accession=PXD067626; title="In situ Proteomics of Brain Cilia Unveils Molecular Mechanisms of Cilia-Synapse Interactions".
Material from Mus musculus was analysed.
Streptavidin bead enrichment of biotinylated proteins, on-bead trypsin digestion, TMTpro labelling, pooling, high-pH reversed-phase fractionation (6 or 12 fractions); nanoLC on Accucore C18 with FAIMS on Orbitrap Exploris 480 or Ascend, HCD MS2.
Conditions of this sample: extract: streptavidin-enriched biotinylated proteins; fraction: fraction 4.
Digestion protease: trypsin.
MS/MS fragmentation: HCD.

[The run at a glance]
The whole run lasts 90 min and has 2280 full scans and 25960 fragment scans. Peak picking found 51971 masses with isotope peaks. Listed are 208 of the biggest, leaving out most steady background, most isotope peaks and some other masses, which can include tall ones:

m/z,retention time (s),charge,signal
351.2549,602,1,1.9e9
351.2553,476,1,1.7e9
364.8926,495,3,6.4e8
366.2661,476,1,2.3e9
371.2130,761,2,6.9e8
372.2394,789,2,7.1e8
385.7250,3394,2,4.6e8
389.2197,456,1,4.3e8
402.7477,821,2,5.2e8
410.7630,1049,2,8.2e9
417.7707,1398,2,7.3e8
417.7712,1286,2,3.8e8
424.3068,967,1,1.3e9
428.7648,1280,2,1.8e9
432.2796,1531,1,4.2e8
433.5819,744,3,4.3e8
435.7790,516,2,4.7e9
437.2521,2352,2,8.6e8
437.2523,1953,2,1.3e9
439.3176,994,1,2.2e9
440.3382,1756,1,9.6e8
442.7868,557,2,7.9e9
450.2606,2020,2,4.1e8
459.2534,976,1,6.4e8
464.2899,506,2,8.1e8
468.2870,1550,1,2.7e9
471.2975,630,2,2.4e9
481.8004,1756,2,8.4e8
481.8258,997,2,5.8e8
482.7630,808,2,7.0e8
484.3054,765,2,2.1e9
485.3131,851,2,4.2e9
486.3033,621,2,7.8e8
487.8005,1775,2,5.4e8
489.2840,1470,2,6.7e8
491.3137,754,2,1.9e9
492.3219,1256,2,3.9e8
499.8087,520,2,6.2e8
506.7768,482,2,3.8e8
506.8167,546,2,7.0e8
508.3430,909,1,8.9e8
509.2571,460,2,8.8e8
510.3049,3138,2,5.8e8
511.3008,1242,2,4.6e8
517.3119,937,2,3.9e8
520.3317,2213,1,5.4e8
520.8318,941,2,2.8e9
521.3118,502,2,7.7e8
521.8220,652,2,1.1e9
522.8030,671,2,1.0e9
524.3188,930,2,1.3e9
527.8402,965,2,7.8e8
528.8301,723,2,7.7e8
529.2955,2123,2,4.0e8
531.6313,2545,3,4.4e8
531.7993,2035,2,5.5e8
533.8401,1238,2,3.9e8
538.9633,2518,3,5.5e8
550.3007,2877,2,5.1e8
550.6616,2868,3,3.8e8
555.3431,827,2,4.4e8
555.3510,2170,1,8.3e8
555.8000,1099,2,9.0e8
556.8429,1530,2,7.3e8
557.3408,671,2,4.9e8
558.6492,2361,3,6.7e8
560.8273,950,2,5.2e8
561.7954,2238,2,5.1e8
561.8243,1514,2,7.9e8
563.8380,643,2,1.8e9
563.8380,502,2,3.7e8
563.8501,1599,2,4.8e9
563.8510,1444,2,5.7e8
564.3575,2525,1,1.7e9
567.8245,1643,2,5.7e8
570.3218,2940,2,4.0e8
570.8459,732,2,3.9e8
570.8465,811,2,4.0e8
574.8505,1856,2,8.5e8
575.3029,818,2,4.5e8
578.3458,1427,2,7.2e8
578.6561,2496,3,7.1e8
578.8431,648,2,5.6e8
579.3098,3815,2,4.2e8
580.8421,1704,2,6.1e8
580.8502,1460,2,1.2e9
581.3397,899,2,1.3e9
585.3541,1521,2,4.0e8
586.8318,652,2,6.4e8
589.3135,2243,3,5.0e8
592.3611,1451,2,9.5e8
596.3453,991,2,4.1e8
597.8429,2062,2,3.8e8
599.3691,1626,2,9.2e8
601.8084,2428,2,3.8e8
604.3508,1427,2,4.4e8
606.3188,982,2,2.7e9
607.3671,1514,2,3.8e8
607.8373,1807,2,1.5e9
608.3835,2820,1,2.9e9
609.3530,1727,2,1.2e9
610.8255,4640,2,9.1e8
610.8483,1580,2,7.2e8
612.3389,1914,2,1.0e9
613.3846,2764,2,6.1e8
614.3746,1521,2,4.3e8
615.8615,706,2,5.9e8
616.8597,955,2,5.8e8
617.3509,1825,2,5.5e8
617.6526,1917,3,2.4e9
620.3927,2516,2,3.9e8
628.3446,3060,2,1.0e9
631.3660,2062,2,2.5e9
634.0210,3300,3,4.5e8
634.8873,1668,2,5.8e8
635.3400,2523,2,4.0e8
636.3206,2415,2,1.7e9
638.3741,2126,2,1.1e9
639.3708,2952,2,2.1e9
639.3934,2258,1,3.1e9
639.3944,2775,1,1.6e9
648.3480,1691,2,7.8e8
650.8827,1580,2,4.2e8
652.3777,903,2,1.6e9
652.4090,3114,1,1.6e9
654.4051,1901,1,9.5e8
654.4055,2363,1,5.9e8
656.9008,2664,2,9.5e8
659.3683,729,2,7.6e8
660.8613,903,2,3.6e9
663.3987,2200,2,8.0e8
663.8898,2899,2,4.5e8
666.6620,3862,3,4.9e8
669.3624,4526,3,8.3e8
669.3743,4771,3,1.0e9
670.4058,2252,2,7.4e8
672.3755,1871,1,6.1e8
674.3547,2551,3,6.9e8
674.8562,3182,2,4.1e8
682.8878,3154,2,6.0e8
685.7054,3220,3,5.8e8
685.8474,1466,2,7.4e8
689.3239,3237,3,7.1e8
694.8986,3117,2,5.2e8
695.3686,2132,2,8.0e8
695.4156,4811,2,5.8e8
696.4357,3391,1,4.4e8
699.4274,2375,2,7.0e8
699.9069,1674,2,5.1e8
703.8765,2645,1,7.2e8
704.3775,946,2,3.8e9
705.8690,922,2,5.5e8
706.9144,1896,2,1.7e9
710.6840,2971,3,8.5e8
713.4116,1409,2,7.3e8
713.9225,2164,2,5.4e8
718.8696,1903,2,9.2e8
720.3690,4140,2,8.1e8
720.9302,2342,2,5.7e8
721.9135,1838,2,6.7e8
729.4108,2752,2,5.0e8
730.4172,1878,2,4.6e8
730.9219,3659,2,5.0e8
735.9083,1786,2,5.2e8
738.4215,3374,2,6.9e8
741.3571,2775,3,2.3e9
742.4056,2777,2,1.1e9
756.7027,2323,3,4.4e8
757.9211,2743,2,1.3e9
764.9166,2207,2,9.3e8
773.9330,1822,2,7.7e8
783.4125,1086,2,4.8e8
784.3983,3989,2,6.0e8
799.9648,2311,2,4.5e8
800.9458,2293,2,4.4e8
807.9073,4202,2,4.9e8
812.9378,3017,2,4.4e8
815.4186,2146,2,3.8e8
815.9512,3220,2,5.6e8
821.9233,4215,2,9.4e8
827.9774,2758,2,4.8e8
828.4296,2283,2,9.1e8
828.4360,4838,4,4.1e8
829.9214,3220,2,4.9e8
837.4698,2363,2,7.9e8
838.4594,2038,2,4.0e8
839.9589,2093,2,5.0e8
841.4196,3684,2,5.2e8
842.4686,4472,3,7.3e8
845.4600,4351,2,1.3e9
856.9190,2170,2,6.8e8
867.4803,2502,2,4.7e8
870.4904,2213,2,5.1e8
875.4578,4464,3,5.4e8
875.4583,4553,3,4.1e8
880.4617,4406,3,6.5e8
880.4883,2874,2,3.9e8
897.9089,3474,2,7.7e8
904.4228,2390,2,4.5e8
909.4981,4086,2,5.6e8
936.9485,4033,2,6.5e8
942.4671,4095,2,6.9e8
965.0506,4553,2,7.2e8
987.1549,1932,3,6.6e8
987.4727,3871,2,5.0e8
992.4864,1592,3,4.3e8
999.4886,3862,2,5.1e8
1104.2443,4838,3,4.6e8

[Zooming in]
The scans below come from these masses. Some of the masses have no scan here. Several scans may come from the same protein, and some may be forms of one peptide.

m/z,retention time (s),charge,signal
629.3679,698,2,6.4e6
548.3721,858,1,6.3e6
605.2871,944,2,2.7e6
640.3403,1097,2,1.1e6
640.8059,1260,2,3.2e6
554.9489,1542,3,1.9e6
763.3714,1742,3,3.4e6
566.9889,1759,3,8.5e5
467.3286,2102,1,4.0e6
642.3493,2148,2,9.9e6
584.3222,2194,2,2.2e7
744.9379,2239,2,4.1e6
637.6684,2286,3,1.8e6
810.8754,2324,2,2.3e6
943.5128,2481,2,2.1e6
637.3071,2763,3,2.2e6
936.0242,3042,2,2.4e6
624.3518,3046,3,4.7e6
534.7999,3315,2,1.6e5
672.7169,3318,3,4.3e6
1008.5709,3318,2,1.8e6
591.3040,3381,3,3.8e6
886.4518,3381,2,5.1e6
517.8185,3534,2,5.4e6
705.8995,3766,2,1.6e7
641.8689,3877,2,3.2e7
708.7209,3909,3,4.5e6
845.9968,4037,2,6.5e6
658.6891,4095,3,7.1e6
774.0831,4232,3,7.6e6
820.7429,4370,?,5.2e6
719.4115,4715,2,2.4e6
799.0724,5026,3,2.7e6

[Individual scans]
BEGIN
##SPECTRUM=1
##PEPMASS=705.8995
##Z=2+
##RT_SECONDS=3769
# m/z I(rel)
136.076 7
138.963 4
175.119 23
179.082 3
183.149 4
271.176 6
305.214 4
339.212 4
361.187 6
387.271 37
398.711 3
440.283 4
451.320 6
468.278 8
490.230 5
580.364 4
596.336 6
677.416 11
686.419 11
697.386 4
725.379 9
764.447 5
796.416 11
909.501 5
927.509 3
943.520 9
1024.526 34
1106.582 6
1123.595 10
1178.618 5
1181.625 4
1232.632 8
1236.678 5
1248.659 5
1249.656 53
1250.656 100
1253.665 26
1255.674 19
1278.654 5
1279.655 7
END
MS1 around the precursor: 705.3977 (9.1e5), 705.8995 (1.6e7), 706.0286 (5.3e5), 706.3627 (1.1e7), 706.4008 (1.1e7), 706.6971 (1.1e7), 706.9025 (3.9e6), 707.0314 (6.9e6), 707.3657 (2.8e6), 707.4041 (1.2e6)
Matched peaks: [(387.271, "y3"), (1024.526, "b6"), (175.119, "y1"), (686.419, "y6"), (796.416, "b4"), (1123.595, "b7"), (725.379, "b3"), (943.520, "y8"), (468.278, "b1"), (136.076, "immonium Y"), (596.336, "b2"), (271.176, "y2-NH3"), (909.501, "b5"), (1236.678, "b8"), (697.386, "p-NH3++"), (305.214, "whole tag"), (440.283, "a1")]
Interpretation: [TMTpro]-YQEALDVIR
Confidence in the match: 0.99
Close rivals: none close
Source protein: N-alpha-acetyltransferase 25, NatB auxiliary subunit (Naa25, Q8BWZ3)

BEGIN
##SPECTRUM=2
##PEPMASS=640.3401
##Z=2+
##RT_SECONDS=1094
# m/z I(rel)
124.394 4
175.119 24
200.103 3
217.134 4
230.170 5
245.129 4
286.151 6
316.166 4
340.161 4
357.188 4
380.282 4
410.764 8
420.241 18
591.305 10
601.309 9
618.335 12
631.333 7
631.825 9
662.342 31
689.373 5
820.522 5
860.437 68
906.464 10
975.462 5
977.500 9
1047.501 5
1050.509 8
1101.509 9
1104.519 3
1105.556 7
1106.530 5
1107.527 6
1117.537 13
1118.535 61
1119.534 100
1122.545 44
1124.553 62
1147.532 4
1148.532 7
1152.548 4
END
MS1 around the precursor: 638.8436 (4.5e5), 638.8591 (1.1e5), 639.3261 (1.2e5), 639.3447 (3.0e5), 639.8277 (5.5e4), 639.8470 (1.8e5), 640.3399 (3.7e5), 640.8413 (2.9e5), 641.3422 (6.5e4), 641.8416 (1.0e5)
Matched peaks: [(175.119, "y1"), (631.825, "p-NH3++"), (1105.556, "b7"), (631.333, "p-H2O++")]
Interpretation: [TMTpro]-INAENC[Carbamidomethyl]VR
Confidence in the match: 0.50
Close rivals: [TMTpro]-PSWSGSAGAR - 0.25; something unlisted - 0.25
Source protein: Kelch repeat and BTB domain-containing protein 2 (Kbtbd2, G3X9X1), if the peptide is right

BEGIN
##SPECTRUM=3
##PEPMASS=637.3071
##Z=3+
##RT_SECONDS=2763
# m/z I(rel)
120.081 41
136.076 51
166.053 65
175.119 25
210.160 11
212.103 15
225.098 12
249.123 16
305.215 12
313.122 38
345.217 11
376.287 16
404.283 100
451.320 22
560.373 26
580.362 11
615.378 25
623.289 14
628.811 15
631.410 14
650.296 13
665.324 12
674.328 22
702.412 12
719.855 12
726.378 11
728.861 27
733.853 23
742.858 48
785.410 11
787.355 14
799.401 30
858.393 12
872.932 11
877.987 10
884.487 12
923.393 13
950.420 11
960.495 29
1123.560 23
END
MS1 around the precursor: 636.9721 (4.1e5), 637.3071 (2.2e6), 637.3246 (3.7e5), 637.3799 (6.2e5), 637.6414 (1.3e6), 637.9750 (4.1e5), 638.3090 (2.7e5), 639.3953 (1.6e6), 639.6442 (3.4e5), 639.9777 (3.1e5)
Matched peaks: [(404.283, "b1"), (166.053, "y1"), (136.076, "immonium Y"), (742.858, "b10++"), (120.081, "immonium F"), (313.122, "y2"), (799.401, "b11++"), (960.495, "b6"), (615.378, "b3"), (1123.560, "b7"), (733.853, "b10-H2O++"), (674.328, "b9++"), (249.123, "y2-CH4SO"), (376.287, "a1"), (212.103, "int. PN"), (787.355, "y6"), (650.296, "y5"), (225.098, "int. HS"), (702.412, "b4"), (665.324, "b9-H2O++"), (305.215, "whole tag"), (950.420, "y7"), (872.932, "b12++")]
Interpretation: [TMTpro]-VPNSEEYHSHLFM[Oxidation]
Confidence in the match: 0.99
Close rivals: none close
Source protein: N-alpha-acetyltransferase 25, NatB auxiliary subunit (Naa25, Q8BWZ3)

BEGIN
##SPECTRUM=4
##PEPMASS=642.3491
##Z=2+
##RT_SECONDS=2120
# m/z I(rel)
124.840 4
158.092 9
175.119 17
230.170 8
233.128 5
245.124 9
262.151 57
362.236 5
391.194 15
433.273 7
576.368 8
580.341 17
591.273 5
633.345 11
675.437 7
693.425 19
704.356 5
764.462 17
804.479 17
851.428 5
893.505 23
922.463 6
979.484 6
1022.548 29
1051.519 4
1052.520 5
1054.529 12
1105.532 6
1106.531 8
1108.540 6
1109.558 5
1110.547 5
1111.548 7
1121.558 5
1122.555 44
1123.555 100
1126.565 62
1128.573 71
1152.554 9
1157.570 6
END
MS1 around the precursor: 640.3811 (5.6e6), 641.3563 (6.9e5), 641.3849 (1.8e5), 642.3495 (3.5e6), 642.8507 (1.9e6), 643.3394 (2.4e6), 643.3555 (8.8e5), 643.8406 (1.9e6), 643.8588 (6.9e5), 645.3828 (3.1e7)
Matched peaks: [(262.151, "y2"), (1022.548, "b7"), (893.505, "b6"), (693.425, "b4"), (580.341, "b3"), (175.119, "y1"), (764.462, "b5"), (391.194, "y3"), (633.345, "p-H2O++"), (245.124, "y2-NH3"), (158.092, "y1-NH3"), (433.273, "b2"), (922.463, "y8"), (851.428, "y7"), (591.273, "y5"), (704.356, "y6"), (362.236, "b1")]
Interpretation: [TMTpro]-GAFLAEESR
Confidence in the match: 0.99
Close rivals: none close
Source protein: Delta-aminolevulinic acid dehydratase (Alad, P10518)

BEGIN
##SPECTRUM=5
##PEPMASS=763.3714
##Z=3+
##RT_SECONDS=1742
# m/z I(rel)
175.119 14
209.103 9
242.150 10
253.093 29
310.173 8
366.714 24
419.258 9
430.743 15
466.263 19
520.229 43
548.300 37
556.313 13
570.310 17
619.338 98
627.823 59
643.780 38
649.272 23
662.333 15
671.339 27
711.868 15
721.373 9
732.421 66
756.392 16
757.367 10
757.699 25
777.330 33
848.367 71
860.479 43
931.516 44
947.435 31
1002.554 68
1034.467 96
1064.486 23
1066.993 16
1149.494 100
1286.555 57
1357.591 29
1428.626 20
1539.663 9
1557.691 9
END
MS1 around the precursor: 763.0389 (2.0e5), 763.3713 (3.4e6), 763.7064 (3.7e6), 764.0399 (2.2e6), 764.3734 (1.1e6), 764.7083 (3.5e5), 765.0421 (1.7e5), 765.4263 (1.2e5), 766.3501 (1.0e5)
Matched peaks: [(1149.494, "y10"), (619.338, "b3"), (1034.467, "y9"), (848.367, "y7"), (1002.554, "b7"), (732.421, "b4"), (627.823, "b9++"), (1286.555, "y11"), (931.516, "b6"), (520.229, "y4"), (860.479, "b5"), (643.780, "y11++"), (548.300, "b2"), (777.330, "y6"), (947.435, "y8"), (253.093, "int. HD"), (1357.591, "y12"), (671.339, "b10++"), (757.699, "p-NH3+++"), (649.272, "y5"), (1428.626, "y13"), (570.310, "b8++"), (756.392, "b12++"), (711.868, "b11-H2O++"), (662.333, "b10-H2O++"), (175.119, "y1"), (242.150, "int. IQ"), (757.367, "p-H2O+++"), (419.258, "b1"), (1539.663, "y14-NH3"), (209.103, "int. AH")]
Interpretation: [TMTpro]-NEAIQAAHDSVAQEGQC[Carbamidomethyl]R
Confidence in the match: 0.99
Close rivals: none close
Source protein: Ubiquitin carboxyl-terminal hydrolase isozyme L1 (Uchl1, Q9R0P9)

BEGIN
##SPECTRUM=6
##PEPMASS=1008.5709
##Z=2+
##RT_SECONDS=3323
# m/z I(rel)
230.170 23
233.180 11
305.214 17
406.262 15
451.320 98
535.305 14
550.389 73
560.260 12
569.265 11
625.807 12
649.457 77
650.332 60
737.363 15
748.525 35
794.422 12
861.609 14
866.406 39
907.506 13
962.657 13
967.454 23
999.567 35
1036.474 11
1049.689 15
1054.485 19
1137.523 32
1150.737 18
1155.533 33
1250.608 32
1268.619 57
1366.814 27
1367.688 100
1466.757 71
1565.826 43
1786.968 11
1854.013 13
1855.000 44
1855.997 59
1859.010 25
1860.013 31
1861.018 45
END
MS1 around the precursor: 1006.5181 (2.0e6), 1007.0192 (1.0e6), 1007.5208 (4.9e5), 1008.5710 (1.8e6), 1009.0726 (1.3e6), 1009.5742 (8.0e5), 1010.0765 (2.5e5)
Matched peaks: [(1367.688, "b10"), (451.320, "y1"), (649.457, "y3"), (550.389, "y2"), (1466.757, "b11"), (650.332, "b3"), (1268.619, "b9"), (1565.826, "b12"), (866.406, "b5"), (748.525, "y4"), (999.567, "p-H2O++"), (1155.533, "b8"), (1137.523, "b8-H2O"), (1250.608, "b9-H2O"), (1366.814, "y10"), (967.454, "b6"), (1054.485, "b7"), (1150.737, "y8"), (305.214, "whole tag"), (1049.689, "y7"), (406.262, "b1"), (737.363, "b4"), (535.305, "b2"), (861.609, "y5"), (962.657, "y6"), (1036.474, "b7-H2O")]
Interpretation: [TMTpro]-TEDSETSTLVVVK[TMTpro]
Confidence in the match: 0.99
Close rivals: none close
Source protein: Prolyl endopeptidase-like (Prepl, Q8C167)

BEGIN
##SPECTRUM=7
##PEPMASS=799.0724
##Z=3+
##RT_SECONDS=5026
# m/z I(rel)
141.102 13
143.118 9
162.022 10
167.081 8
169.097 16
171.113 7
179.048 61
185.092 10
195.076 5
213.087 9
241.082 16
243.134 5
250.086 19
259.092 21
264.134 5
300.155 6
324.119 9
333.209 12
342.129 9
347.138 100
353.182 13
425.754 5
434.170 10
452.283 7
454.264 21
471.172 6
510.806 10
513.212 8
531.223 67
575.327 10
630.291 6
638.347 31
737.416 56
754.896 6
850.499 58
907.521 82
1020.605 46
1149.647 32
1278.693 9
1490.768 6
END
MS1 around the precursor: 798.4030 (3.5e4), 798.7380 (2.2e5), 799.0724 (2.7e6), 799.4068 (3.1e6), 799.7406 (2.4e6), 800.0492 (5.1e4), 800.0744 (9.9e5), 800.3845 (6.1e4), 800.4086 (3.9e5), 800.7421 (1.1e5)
Matched peaks: [(347.138, "y3"), (907.521, "b6"), (531.223, "y5"), (179.048, "y1"), (850.499, "b5"), (737.416, "b4"), (1020.605, "b7"), (1149.647, "b8"), (638.347, "b3"), (259.092, "int. EE"), (250.086, "y2"), (169.097, "int. PA"), (241.082, "int. EE-H2O"), (141.102, "int. PA-CO"), (353.182, "int. PSPA"), (434.170, "y4"), (185.092, "int. PS"), (1278.693, "b9"), (143.118, "int. LG-CO"), (167.081, "int. PS-H2O"), (513.212, "y5-H2O"), (171.113, "int. LG"), (452.283, "b1"), (630.291, "y6"), (300.155, "int. GLE"), (1490.768, "b11-H2O"), (243.134, "int. LE")]
Interpretation: [TMTpro]-FADVLGLEEETLGSVPSPAC[Carbamidomethyl]
Confidence in the match: 0.99
Close rivals: none close
Source protein: Ubiquitin carboxyl-terminal hydrolase isozyme L1 (Uchl1, Q9R0P9)

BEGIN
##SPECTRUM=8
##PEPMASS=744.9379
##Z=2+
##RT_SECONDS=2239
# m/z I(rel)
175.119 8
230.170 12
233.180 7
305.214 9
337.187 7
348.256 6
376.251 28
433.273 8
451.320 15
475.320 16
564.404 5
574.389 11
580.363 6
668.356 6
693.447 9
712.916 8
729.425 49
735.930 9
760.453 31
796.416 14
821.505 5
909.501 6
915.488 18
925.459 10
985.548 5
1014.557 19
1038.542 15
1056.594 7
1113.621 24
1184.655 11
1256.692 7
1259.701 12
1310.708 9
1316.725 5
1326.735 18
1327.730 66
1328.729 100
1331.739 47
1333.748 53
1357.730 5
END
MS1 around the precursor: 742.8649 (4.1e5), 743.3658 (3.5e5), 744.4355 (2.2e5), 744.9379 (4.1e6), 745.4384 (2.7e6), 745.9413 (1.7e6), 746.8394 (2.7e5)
Matched peaks: [(729.425, "y7"), (760.453, "b5"), (376.251, "b1"), (1113.621, "y11"), (1014.557, "y10"), (915.488, "y9"), (475.320, "b2"), (574.389, "b3"), (305.214, "whole tag"), (735.930, "p-H2O++"), (175.119, "y1"), (348.256, "a1")]
Interpretation: [TMTpro]-AVVGEPGVTVTR
Confidence in the match: 0.80
Close rivals: something unlisted - 0.20
Source protein: Transketolase (Tkt, P40142), if the peptide is right

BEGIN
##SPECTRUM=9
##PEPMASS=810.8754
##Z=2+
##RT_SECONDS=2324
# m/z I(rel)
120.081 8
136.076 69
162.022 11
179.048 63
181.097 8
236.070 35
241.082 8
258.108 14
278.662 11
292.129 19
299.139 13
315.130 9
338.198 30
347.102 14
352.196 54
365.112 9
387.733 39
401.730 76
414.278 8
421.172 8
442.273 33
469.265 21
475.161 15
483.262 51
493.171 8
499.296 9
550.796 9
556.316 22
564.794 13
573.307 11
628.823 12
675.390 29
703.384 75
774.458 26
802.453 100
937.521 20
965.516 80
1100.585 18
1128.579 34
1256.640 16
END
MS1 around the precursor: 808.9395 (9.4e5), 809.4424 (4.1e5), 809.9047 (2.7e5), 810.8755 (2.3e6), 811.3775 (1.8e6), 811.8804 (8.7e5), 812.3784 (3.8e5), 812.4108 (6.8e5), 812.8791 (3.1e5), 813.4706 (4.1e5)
Matched peaks: [(802.453, "b5"), (965.516, "b6"), (401.730, "b5++"), (703.384, "b4"), (136.076, "immonium Y"), (179.048, "y1"), (483.262, "b6++"), (236.070, "y2"), (1128.579, "b7"), (442.273, "b1"), (675.390, "a4"), (774.458, "a5"), (556.316, "b3"), (937.521, "a6"), (292.129, "int. YQ"), (1100.585, "a7"), (1256.640, "b8"), (475.161, "y4-H2O"), (258.108, "int. QE"), (347.102, "y3-H2O"), (564.794, "b7++"), (628.823, "b8++"), (315.130, "int. QEG"), (499.296, "b2"), (365.112, "y3"), (120.081, "immonium F"), (414.278, "a1"), (421.172, "int. YQE"), (493.171, "y4")]
Interpretation: [TMTpro]-HGGFVYYQEGC[Carbamidomethyl]
Confidence in the match: 0.99
Close rivals: none close
Source protein: Prolyl endopeptidase-like (Prepl, Q8C167)

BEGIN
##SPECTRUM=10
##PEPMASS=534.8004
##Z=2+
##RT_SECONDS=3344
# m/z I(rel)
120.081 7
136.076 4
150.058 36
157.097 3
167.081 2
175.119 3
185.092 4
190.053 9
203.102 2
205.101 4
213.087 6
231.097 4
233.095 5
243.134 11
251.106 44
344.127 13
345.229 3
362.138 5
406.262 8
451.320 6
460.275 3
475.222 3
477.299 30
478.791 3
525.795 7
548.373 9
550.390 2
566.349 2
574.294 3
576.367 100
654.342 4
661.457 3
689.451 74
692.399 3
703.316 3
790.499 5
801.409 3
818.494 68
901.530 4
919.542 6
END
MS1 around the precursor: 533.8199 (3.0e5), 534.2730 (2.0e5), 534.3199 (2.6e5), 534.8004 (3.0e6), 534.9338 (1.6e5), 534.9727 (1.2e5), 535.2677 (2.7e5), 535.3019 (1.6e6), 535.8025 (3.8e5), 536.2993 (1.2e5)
Matched peaks: [(576.367, "b3"), (689.451, "b4"), (818.494, "b5"), (251.106, "y2"), (150.058, "y1"), (477.299, "b2"), (243.134, "int. LE"), (548.373, "a3"), (406.262, "b1"), (525.795, "p-H2O++"), (919.542, "b6"), (213.087, "int. ET-H2O"), (790.499, "a5"), (233.095, "y2-H2O"), (362.138, "y3-H2O"), (901.530, "b6-H2O"), (231.097, "int. ET"), (574.294, "y5-H2O"), (661.457, "a4"), (475.222, "y4-H2O"), (203.102, "int. ET-CO")]
Interpretation: [TMTpro]-TAVLETM
Confidence in the match: 0.99
Close rivals: none close
Source protein: Delta-aminolevulinic acid dehydratase (Alad, P10518)

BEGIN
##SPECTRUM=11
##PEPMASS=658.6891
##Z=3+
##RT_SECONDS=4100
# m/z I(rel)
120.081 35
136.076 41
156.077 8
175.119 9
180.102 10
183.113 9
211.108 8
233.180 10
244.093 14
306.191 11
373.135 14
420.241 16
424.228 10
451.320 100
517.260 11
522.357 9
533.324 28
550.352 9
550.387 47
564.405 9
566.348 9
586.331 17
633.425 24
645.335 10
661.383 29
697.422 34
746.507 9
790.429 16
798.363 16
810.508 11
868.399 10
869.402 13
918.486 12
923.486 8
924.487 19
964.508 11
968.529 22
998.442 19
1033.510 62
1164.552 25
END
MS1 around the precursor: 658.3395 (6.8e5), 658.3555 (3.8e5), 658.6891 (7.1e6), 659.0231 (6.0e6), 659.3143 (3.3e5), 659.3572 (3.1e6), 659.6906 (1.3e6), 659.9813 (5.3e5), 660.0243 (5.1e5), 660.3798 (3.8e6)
Matched peaks: [(451.320, "y1"), (1033.510, "b7"), (550.387, "y2"), (697.422, "y3"), (661.383, "b3"), (533.324, "b2"), (1164.552, "b8"), (633.425, "y3-CH4SO"), (790.429, "b4"), (420.241, "b1"), (244.093, "int. GAD"), (373.135, "int. EGAD"), (918.486, "b6"), (810.508, "y4"), (746.507, "y4-CH4SO")]
Interpretation: [TMTpro]-DIQEGADMLM[Oxidation]VK[TMTpro]
Confidence in the match: 0.99
Close rivals: none close
Source protein: Delta-aminolevulinic acid dehydratase (Alad, P10518)

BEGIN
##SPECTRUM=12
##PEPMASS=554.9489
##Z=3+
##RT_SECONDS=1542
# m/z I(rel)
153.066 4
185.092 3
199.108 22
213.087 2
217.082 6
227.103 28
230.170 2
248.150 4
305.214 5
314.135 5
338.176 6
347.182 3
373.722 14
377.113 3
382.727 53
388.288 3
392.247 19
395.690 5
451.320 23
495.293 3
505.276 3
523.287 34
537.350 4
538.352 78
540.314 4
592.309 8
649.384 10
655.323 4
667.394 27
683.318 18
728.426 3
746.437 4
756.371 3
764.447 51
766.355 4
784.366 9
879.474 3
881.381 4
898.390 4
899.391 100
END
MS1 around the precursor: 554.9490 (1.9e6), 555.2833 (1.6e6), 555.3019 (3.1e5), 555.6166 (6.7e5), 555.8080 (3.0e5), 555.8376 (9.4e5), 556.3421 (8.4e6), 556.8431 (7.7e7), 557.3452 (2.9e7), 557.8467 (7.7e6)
Matched peaks: [(899.391, "b5"), (538.352, "y2"), (382.727, "y4++"), (764.447, "y4"), (523.287, "b2"), (227.103, "int. PE"), (667.394, "y3"), (451.320, "y1"), (199.108, "int. PE-CO"), (392.247, "b1"), (683.318, "b3"), (373.722, "y4-H2O++"), (649.384, "y3-H2O"), (784.366, "b4"), (217.082, "int. TD"), (305.214, "whole tag"), (314.135, "int. TDP"), (655.323, "a3"), (746.437, "y4-H2O"), (881.381, "b5-H2O"), (766.355, "b4-H2O"), (495.293, "a2"), (377.113, "int. C[Carbamidomethyl]TD"), (879.474, "y5"), (185.092, "int. DP-CO"), (505.276, "b2-H2O"), (756.371, "a4"), (213.087, "int. DP")]
Interpretation: [TMTpro]-SMC[Carbamidomethyl]TDPESK[TMTpro]
Confidence in the match: 0.99
Close rivals: none close
Source protein: Constitutive coactivator of peroxisome proliferator-activated receptor gamma (Fam120b, Q6RI63)

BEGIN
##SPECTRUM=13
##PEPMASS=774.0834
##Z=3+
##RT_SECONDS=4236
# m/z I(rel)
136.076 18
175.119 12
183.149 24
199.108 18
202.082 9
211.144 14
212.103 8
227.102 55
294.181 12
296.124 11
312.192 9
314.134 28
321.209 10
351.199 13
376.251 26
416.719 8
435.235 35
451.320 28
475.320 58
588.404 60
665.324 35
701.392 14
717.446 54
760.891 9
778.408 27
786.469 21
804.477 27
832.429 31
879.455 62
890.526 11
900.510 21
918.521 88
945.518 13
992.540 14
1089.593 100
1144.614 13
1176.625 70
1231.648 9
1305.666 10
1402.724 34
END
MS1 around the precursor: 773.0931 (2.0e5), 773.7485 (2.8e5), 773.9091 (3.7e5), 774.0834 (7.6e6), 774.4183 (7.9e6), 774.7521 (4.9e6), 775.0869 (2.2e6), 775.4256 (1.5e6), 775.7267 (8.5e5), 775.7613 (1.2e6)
Matched peaks: [(1089.593, "y9"), (918.521, "b6"), (1176.625, "y10"), (879.455, "y7"), (588.404, "b3"), (475.320, "b2"), (227.102, "int. PE"), (717.446, "b4"), (435.235, "y3"), (665.324, "y5"), (1402.724, "y12"), (314.134, "int. PES"), (778.408, "y6"), (804.477, "b5"), (376.251, "b1"), (183.149, "int. PI-CO"), (786.469, "b5-H2O"), (900.510, "b6-H2O"), (199.108, "int. PE-CO"), (136.076, "immonium Y"), (992.540, "y8"), (211.144, "int. PI"), (1144.614, "b8"), (175.119, "y1"), (294.181, "int. PIT-H2O"), (296.124, "int. PES-H2O"), (890.526, "a6"), (1305.666, "y11"), (1231.648, "b9"), (312.192, "int. PIT"), (202.082, "int. SN"), (212.103, "int. NP")]
Interpretation: [TMTpro]-AVLESNPESPITITEPYR
Confidence in the match: 0.99
Close rivals: none close
Source protein: Gem-associated protein 5 (Gemin5, Q8BX17)

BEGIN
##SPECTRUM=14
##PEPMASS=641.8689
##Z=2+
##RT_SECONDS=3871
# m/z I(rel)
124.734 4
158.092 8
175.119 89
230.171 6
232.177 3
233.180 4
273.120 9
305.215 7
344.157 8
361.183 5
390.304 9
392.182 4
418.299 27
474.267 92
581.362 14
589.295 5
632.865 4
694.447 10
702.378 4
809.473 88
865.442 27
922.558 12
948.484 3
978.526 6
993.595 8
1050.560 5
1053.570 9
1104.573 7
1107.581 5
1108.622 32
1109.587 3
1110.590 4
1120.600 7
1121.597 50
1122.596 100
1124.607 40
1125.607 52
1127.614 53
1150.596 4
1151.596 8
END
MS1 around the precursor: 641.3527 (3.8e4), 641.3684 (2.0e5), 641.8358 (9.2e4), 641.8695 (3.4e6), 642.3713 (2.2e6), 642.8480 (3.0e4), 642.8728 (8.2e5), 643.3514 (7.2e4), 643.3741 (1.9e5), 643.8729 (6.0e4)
Matched peaks: [(474.267, "y4"), (175.119, "y1"), (809.473, "b4"), (1108.622, "b7"), (865.442, "y7"), (418.299, "b1"), (581.362, "b2"), (922.558, "b5"), (694.447, "b3"), (390.304, "a1"), (273.120, "y2-NH3"), (158.092, "y1-NH3"), (993.595, "b6"), (344.157, "y3-NH3"), (305.215, "whole tag"), (361.183, "y3"), (589.295, "y5"), (392.182, "int. YID"), (702.378, "y6"), (632.865, "p-H2O++")]
Interpretation: [TMTpro]-IYIDIADR
Confidence in the match: 0.99
Close rivals: none close
Source protein: Phosphatidylinositol transfer protein alpha isoform (Pitpna, P53810)

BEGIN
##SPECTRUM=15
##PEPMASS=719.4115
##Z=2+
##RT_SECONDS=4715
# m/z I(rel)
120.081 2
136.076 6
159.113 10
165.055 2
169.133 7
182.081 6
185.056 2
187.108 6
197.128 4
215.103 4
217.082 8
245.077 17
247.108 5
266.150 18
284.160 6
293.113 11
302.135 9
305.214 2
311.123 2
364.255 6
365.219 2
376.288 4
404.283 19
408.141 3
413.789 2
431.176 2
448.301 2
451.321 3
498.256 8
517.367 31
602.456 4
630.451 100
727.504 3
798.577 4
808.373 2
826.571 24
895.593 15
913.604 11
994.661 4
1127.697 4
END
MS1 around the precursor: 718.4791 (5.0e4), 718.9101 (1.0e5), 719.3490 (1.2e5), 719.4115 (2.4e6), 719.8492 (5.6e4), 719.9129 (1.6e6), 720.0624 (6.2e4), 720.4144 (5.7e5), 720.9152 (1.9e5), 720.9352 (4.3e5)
Matched peaks: [(630.451, "b3"), (517.367, "b2"), (826.571, "b5"), (404.283, "b1"), (266.150, "int. PVS-H2O"), (245.077, "int. DE"), (895.593, "b6-H2O"), (913.604, "b6"), (293.113, "y2-H2O"), (159.113, "int. VS-CO"), (302.135, "int. SVD"), (217.082, "int. DE-CO"), (498.256, "int. PVSVD"), (169.133, "int. PV-CO"), (187.108, "int. VS"), (136.076, "immonium Y"), (284.160, "int. PVS"), (182.081, "y1"), (376.288, "a1"), (1127.697, "b8"), (994.661, "b7-H2O"), (798.577, "a5"), (215.103, "int. VD"), (197.128, "int. PV"), (602.456, "a3"), (727.504, "b4"), (408.141, "y3-H2O"), (808.373, "y7"), (431.176, "int. SVDE"), (305.214, "whole tag"), (311.123, "y2")]
Interpretation: [TMTpro]-VILPVSVDEY
Confidence in the match: 0.99
Close rivals: none close
Source protein: Phosphatidylinositol transfer protein alpha isoform (Pitpna, P53810)

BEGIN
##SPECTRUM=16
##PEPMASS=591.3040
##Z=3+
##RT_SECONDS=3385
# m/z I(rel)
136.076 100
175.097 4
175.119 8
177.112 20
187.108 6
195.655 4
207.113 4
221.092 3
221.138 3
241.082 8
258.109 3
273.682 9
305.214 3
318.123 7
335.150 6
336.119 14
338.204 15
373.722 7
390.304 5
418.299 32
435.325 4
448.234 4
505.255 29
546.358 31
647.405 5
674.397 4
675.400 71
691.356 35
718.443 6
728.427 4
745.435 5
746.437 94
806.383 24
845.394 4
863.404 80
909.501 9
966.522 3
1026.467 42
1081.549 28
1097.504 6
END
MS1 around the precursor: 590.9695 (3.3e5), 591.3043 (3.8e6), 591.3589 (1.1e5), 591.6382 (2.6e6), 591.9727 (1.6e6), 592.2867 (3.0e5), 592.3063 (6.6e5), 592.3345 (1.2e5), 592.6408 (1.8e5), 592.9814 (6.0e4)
Matched peaks: [(136.076, "immonium Y"), (746.437, "b4"), (863.404, "y8"), (675.400, "b3"), (1026.467, "y9"), (691.356, "y6"), (418.299, "b1"), (546.358, "b2"), (505.255, "y4"), (1081.549, "b7"), (806.383, "y7"), (336.119, "int. YGD"), (909.501, "b5"), (175.119, "y1"), (318.123, "y2-NH3"), (187.108, "int. VS"), (718.443, "a4"), (335.150, "y2"), (1097.504, "y10"), (647.405, "a3"), (390.304, "a1"), (845.394, "y8-H2O"), (448.234, "y3"), (728.427, "b4-H2O"), (258.109, "int. QE"), (966.522, "b6"), (221.092, "int. YG"), (305.214, "whole tag")]
Interpretation: [TMTpro]-IQEAYGDVSGLC[Carbamidomethyl]R
Confidence in the match: 0.99
Close rivals: none close
Source protein: Calcium-transporting ATPase (Atp2b3, Q0VF55)

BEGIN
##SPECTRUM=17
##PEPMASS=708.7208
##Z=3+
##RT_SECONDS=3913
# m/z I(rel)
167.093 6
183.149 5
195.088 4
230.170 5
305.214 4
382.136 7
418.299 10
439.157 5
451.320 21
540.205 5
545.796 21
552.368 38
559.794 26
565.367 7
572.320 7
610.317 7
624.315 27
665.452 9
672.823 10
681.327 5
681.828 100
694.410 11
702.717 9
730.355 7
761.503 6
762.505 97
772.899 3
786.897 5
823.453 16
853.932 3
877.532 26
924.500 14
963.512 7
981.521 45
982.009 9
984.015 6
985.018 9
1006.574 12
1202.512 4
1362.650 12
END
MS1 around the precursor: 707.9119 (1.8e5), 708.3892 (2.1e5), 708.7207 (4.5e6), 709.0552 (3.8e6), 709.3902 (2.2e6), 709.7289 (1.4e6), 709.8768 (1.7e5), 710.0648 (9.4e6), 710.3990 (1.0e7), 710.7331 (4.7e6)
Matched peaks: [(681.828, "b9++"), (762.505, "y4"), (981.521, "b6"), (552.368, "y2"), (624.315, "b8++"), (877.532, "y5"), (559.794, "b7++"), (451.320, "y1"), (823.453, "b4"), (924.500, "b5"), (1006.574, "y6"), (1362.650, "b9"), (694.410, "b3"), (672.823, "b9-H2O++"), (418.299, "b1"), (702.717, "p-H2O+++"), (665.452, "y3"), (382.136, "int. HED"), (730.355, "b10++"), (565.367, "b2"), (572.320, "y7++"), (963.512, "b6-H2O"), (167.093, "int. GH-CO"), (786.897, "b11++"), (439.157, "int. GHED"), (305.214, "whole tag"), (195.088, "int. GH"), (853.932, "y12++")]
Interpretation: [TMTpro]-LFEETGHEDPITK[TMTpro]
Confidence in the match: 0.99
Close rivals: none close
Source protein: Prolyl endopeptidase-like (Prepl, Q8C167)

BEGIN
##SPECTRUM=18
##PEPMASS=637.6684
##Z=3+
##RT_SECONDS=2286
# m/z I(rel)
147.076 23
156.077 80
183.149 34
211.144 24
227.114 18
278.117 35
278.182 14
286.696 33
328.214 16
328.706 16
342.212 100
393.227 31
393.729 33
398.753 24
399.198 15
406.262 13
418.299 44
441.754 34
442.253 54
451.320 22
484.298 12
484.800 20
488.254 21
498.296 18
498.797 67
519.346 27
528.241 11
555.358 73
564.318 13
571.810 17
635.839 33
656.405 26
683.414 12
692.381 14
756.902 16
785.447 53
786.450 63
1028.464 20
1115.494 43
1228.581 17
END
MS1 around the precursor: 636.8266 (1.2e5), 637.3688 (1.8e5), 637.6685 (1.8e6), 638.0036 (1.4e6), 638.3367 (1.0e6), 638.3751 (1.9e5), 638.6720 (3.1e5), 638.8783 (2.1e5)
Matched peaks: [(342.212, "b3++"), (156.077, "y1"), (555.358, "b2"), (418.299, "b1"), (1115.494, "y11"), (635.839, "b9++"), (398.753, "b4++"), (1028.464, "y10"), (227.114, "y2"), (1228.581, "y12"), (571.810, "b8++"), (756.902, "b11++"), (399.198, "y4"), (278.182, "b2++"), (692.381, "b10++"), (683.414, "b3"), (528.241, "y5")]
Interpretation: [TMTpro]-LHQLSGSDQLEATAH
Confidence in the match: 0.99
Close rivals: none close
Source protein: C-Jun-amino-terminal kinase-interacting protein 4 (Spag9, Q58A65)

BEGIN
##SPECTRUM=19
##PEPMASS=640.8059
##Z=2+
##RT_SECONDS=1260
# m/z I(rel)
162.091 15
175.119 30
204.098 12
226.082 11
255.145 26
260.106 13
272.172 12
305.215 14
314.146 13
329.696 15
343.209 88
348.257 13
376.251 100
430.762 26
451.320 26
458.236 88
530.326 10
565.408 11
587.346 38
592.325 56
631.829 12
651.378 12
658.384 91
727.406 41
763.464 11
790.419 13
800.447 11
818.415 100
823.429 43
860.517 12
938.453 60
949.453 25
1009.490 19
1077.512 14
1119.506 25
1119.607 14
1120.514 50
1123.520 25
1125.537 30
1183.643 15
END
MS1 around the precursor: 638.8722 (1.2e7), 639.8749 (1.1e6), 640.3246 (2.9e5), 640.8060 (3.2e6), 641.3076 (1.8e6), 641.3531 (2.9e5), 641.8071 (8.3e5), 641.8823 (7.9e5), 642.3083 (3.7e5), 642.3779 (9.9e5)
Matched peaks: [(376.251, "b1"), (818.415, "b6"), (658.384, "b5"), (587.346, "b4"), (949.453, "b7"), (305.215, "whole tag"), (1077.512, "b8"), (790.419, "a6"), (314.146, "y3-H2O"), (348.257, "a1"), (204.098, "y2"), (530.326, "b3")]
Interpretation: [TMTpro]-APGGAC[Carbamidomethyl]MQNA
Confidence in the match: 0.99
Close rivals: none close
Source protein: ADP-ribosylhydrolase ARH1 (Adprh, P54923)

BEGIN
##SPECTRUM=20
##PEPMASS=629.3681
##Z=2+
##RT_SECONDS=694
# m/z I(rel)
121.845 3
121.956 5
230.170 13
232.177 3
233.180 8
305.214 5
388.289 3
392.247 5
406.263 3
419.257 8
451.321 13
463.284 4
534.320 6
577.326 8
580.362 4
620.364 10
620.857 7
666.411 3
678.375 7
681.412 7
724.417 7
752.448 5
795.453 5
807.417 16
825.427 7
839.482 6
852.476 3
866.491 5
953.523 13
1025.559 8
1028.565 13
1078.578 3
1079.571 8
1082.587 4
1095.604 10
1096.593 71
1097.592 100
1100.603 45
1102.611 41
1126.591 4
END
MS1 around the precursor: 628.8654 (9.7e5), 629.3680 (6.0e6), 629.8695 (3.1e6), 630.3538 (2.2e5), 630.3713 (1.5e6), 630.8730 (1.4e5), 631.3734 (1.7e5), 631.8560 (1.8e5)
Matched peaks: [(807.417, "b6"), (451.321, "y1"), (620.364, "p-H2O++"), (620.857, "p-NH3++"), (724.417, "y4"), (678.375, "b5"), (534.320, "b3"), (305.214, "whole tag"), (866.491, "y6"), (795.453, "y5"), (392.247, "b1"), (463.284, "b2"), (580.362, "y2")]
Interpretation: [TMTpro]-SAAGSEK[TMTpro]
Confidence in the match: 0.98
Close rivals: none close
Source protein: Transcription elongation factor SPT5 (Supt5h, O55201)

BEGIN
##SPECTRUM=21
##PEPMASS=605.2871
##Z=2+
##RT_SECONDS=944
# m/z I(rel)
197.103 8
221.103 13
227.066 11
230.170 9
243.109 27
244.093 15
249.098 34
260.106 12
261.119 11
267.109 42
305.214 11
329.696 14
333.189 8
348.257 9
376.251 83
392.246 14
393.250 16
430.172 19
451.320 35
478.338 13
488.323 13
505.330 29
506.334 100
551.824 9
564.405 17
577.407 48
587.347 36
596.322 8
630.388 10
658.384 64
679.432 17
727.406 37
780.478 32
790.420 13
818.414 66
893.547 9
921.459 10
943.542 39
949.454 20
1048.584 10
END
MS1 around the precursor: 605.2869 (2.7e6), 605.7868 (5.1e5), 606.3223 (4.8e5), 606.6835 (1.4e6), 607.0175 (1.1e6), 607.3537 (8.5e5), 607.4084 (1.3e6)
Compared with scan 19, the neutral mass is about 71.04 Da lighter. The peaks in common include that scan's b1, b4, b5, b6 and b7.
Matched peaks: [(376.251, "b1"), (818.414, "b6"), (658.384, "b5"), (587.347, "b4"), (243.109, "y2-H2O"), (949.454, "b7"), (244.093, "y2-NH3"), (790.420, "a6"), (305.214, "whole tag"), (261.119, "y2"), (630.388, "a5"), (921.459, "a7"), (348.257, "a1")]
Interpretation: [TMTpro]-APGGAC[Carbamidomethyl]MQN
Confidence in the match: 0.99
Close rivals: none close
Source protein: ADP-ribosylhydrolase ARH1 (Adprh, P54923)

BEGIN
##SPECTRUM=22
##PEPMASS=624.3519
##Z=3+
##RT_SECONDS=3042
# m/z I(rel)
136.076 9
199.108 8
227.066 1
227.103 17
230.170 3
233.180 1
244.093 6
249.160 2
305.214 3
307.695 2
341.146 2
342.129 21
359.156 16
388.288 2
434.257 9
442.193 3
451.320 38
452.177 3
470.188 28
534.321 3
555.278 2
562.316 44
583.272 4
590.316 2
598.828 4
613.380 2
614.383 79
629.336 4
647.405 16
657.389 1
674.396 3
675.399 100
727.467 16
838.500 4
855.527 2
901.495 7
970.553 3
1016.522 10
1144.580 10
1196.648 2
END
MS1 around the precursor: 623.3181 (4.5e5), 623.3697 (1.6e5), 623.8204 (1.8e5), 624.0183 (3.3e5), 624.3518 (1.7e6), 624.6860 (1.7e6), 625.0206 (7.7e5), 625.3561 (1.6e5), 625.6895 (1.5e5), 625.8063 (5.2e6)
Matched peaks: [(675.399, "b3"), (614.383, "y2"), (562.316, "b2"), (451.320, "y1"), (470.188, "int. PEDQ"), (342.129, "int. PED"), (227.103, "int. PE"), (647.405, "a3"), (727.467, "y3"), (1144.580, "b7"), (1016.522, "b6"), (136.076, "immonium Y"), (434.257, "b1"), (199.108, "int. PE-CO"), (901.495, "b5"), (244.093, "int. DQ"), (583.272, "int. PEDQL"), (598.828, "y7++"), (838.500, "y4-NH3"), (305.214, "whole tag"), (970.553, "y5"), (534.321, "a2"), (855.527, "y4"), (590.316, "y7-NH3++"), (307.695, "y2++"), (1196.648, "y7"), (657.389, "b3-H2O")]
Interpretation: [TMTpro]-EQIPEDQLYK[TMTpro]
Confidence in the match: 0.99
Close rivals: none close
Source protein: Calcium-transporting ATPase (Atp2b3, Q0VF55)

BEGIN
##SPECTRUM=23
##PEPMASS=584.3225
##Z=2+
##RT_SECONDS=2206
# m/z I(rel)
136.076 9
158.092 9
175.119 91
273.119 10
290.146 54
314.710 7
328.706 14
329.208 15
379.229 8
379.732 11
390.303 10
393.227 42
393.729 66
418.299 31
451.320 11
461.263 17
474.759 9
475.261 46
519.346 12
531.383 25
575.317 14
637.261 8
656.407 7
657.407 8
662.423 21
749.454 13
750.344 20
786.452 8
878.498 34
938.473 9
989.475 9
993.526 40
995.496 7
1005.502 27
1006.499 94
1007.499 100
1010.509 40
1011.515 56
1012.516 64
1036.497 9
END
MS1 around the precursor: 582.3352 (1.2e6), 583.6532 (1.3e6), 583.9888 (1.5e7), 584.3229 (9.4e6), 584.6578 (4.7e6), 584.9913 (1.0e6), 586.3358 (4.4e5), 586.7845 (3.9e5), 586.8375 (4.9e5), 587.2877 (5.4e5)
Matched peaks: [(175.119, "y1"), (290.146, "y2"), (993.526, "b6"), (878.498, "b5"), (418.299, "b1"), (531.383, "b2"), (662.423, "b3"), (750.344, "y6"), (575.317, "p-H2O++"), (749.454, "b4"), (390.303, "a1"), (273.119, "y2-NH3"), (158.092, "y1-NH3"), (637.261, "y5")]
Interpretation: [TMTpro]-LIMSEDR
Confidence in the match: 0.99
Close rivals: none close
Source protein: Trifunctional enzyme subunit beta, mitochondrial (Hadhb, Q99JY0)

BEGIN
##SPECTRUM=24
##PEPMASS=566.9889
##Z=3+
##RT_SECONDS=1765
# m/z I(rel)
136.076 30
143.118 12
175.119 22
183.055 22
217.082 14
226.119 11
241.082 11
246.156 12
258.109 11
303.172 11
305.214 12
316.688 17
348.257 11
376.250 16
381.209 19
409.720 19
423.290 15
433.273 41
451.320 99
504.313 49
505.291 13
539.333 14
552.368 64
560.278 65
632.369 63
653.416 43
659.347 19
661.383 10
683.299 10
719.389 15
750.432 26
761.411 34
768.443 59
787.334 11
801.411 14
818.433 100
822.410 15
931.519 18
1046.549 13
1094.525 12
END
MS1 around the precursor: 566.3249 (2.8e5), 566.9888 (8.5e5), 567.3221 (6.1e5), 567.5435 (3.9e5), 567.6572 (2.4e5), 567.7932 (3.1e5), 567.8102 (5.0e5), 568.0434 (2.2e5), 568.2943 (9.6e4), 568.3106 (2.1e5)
Matched peaks: [(818.433, "b6"), (451.320, "y1"), (552.368, "y2"), (632.369, "b4"), (768.443, "y4"), (504.313, "b3"), (653.416, "y3"), (433.273, "b2"), (761.411, "b5"), (750.432, "y4-H2O"), (931.519, "b7"), (217.082, "int. DT"), (801.411, "b6-NH3"), (1046.549, "b8"), (305.214, "whole tag"), (258.109, "int. QE")]
Interpretation: [TMTpro]-GAAQEGLDTTK[TMTpro]
Confidence in the match: 0.99
Close rivals: none close
Source protein: Perilipin-4 (Plin4, A0A571BEC9)
Likely interfering peptide: [TMTpro]-NAHSATTWSGQYVGGAEAR [z=4] - y1 175.119, y2 246.156, y6 560.278, y7 659.347, y8 822.410, y11 1094.525

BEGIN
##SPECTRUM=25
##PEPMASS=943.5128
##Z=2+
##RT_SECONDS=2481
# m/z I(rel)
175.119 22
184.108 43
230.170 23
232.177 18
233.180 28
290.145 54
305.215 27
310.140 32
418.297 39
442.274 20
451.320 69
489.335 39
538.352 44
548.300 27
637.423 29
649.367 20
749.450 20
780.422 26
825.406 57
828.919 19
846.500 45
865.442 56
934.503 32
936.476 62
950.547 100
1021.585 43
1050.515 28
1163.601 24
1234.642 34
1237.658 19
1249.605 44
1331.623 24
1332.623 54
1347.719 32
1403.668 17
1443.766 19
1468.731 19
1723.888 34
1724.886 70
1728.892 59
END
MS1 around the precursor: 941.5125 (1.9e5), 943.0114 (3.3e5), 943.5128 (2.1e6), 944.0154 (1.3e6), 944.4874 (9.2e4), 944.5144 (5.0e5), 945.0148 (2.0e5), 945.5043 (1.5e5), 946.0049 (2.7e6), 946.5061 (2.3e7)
Matched peaks: [(950.547, "y6"), (451.320, "y1"), (936.476, "b6"), (865.442, "b5"), (1249.605, "b9"), (538.352, "y2"), (1021.585, "y7"), (489.335, "b2"), (418.297, "b1"), (934.503, "p-H2O++"), (637.423, "y3"), (305.215, "whole tag"), (649.367, "b3"), (1468.731, "y11"), (1237.658, "y9")]
Interpretation: [TMTpro]-LAC[Carbamidomethyl]SEAPTDVSK[TMTpro]
Confidence in the match: 0.99
Close rivals: none close
Source protein: 182 kDa tankyrase-1-binding protein (Tnks1bp1, P58871)

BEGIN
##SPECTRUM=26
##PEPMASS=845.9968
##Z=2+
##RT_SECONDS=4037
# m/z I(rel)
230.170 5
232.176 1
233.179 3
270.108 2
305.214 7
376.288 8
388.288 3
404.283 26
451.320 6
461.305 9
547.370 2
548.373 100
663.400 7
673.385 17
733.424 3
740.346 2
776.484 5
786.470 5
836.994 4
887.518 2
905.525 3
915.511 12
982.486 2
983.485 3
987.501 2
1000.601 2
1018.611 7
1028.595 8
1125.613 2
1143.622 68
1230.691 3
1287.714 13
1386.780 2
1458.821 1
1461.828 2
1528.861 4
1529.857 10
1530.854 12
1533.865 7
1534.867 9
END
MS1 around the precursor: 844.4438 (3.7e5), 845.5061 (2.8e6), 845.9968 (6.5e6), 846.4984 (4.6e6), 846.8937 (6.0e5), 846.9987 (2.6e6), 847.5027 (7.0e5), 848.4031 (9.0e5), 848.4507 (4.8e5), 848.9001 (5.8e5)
Matched peaks: [(548.373, "y2"), (1143.622, "b8"), (404.283, "b1"), (673.385, "b4"), (1287.714, "y9"), (915.511, "b6"), (461.305, "b2"), (1028.595, "b7"), (376.288, "a1"), (1018.611, "y6"), (663.400, "y3"), (305.214, "whole tag"), (451.320, "y1"), (786.470, "b5"), (776.484, "y4"), (836.994, "p-H2O++"), (1230.691, "y8"), (905.525, "y5"), (270.108, "int. GPD"), (887.518, "y5-H2O"), (1125.613, "b8-H2O"), (1000.601, "y6-H2O")]
Interpretation: [TMTpro]-VGPDLELDPK[TMTpro]
Confidence in the match: 0.99
Close rivals: none close
Source protein: 182 kDa tankyrase-1-binding protein (Tnks1bp1, P58871)

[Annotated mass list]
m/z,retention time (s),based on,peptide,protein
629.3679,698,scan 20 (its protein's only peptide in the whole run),[TMTpro]-SAAGSEK[TMTpro],Supt5h (rests on one peptide)
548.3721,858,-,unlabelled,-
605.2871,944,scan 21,[TMTpro]-APGGAC[Carbamidomethyl]MQN,Adprh
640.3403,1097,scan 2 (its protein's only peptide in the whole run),[TMTpro]-INAENC[Carbamidomethyl]VR (only a guess),"Kbtbd2, if the peptide is right (rests on one peptide)"
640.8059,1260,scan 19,[TMTpro]-APGGAC[Carbamidomethyl]MQNA,Adprh
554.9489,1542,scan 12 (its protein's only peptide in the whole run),[TMTpro]-SMC[Carbamidomethyl]TDPESK[TMTpro],Fam120b (rests on one peptide)
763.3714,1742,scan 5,[TMTpro]-NEAIQAAHDSVAQEGQC[Carbamidomethyl]R,Uchl1
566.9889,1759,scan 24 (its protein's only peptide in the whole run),[TMTpro]-GAAQEGLDTTK[TMTpro],Plin4 (rests on one peptide)
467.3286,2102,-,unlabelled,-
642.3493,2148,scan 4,[TMTpro]-GAFLAEESR,Alad
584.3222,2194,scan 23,[TMTpro]-LIMSEDR,Hadhb
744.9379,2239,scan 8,[TMTpro]-AVVGEPGVTVTR (uncertain),"Tkt, if the peptide is right"
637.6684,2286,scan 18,[TMTpro]-LHQLSGSDQLEATAH,Spag9
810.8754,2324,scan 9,[TMTpro]-HGGFVYYQEGC[Carbamidomethyl],Prepl
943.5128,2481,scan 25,[TMTpro]-LAC[Carbamidomethyl]SEAPTDVSK[TMTpro],Tnks1bp1
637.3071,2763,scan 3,[TMTpro]-VPNSEEYHSHLFM[Oxidation],Naa25
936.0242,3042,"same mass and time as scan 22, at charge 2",[TMTpro]-EQIPEDQLYK[TMTpro],Atp2b3
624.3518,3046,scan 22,[TMTpro]-EQIPEDQLYK[TMTpro],Atp2b3
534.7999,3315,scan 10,[TMTpro]-TAVLETM,Alad
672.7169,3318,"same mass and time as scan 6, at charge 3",[TMTpro]-TEDSETSTLVVVK[TMTpro],Prepl
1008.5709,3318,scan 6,[TMTpro]-TEDSETSTLVVVK[TMTpro],Prepl
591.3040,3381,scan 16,[TMTpro]-IQEAYGDVSGLC[Carbamidomethyl]R,Atp2b3
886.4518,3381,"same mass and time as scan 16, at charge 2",[TMTpro]-IQEAYGDVSGLC[Carbamidomethyl]R,Atp2b3
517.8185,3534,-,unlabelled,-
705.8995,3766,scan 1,[TMTpro]-YQEALDVIR,Naa25
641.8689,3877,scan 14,[TMTpro]-IYIDIADR,Pitpna
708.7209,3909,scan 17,[TMTpro]-LFEETGHEDPITK[TMTpro],Prepl
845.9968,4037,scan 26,[TMTpro]-VGPDLELDPK[TMTpro],Tnks1bp1
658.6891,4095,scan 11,[TMTpro]-DIQEGADMLM[Oxidation]VK[TMTpro],Alad
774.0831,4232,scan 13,[TMTpro]-AVLESNPESPITITEPYR,Gemin5
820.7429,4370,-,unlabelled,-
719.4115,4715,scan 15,[TMTpro]-VILPVSVDEY,Pitpna
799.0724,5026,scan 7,[TMTpro]-FADVLGLEEETLGSVPSPAC[Carbamidomethyl],Uchl1

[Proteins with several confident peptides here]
- Scans 1 and 3: 2 peptides of N-alpha-acetyltransferase 25, NatB auxiliary subunit (Naa25, Q8BWZ3). These scans cover residues 109-121 and 209-217 of its 972 residues.
- Scans 4, 10 and 11: 3 peptides of Delta-aminolevulinic acid dehydratase (Alad, P10518). These scans cover residues 139-147, 241-252 and 298-304 of its 330 residues.
- Scans 5 and 7: 2 peptides of Ubiquitin carboxyl-terminal hydrolase isozyme L1 (Uchl1, Q9R0P9). These scans cover residues 28-47 and 136-153 of its 223 residues.
- Scans 6, 9 and 17: 3 peptides of Prolyl endopeptidase-like (Prepl, Q8C167). These scans cover residues 115-125, 174-186 and 425-437 of its 725 residues.
- Scans 14 and 15: 2 peptides of Phosphatidylinositol transfer protein alpha isoform (Pitpna, P53810). These scans cover residues 9-18 and 140-147 of its 271 residues.
- Scans 16 and 22: 2 peptides of Calcium-transporting ATPase (Atp2b3, Q0VF55). These scans cover residues 49-61 and 563-572 of its 1220 residues.
- Scans 19 and 21: 2 peptides of ADP-ribosylhydrolase ARH1 (Adprh, P54923). These scans cover residues 103-112 of its 362 residues.
- Scans 25 and 26: 2 peptides of 182 kDa tankyrase-1-binding protein (Tnks1bp1, P58871). These scans cover residues 257-268 and 1360-1369 of its 1720 residues.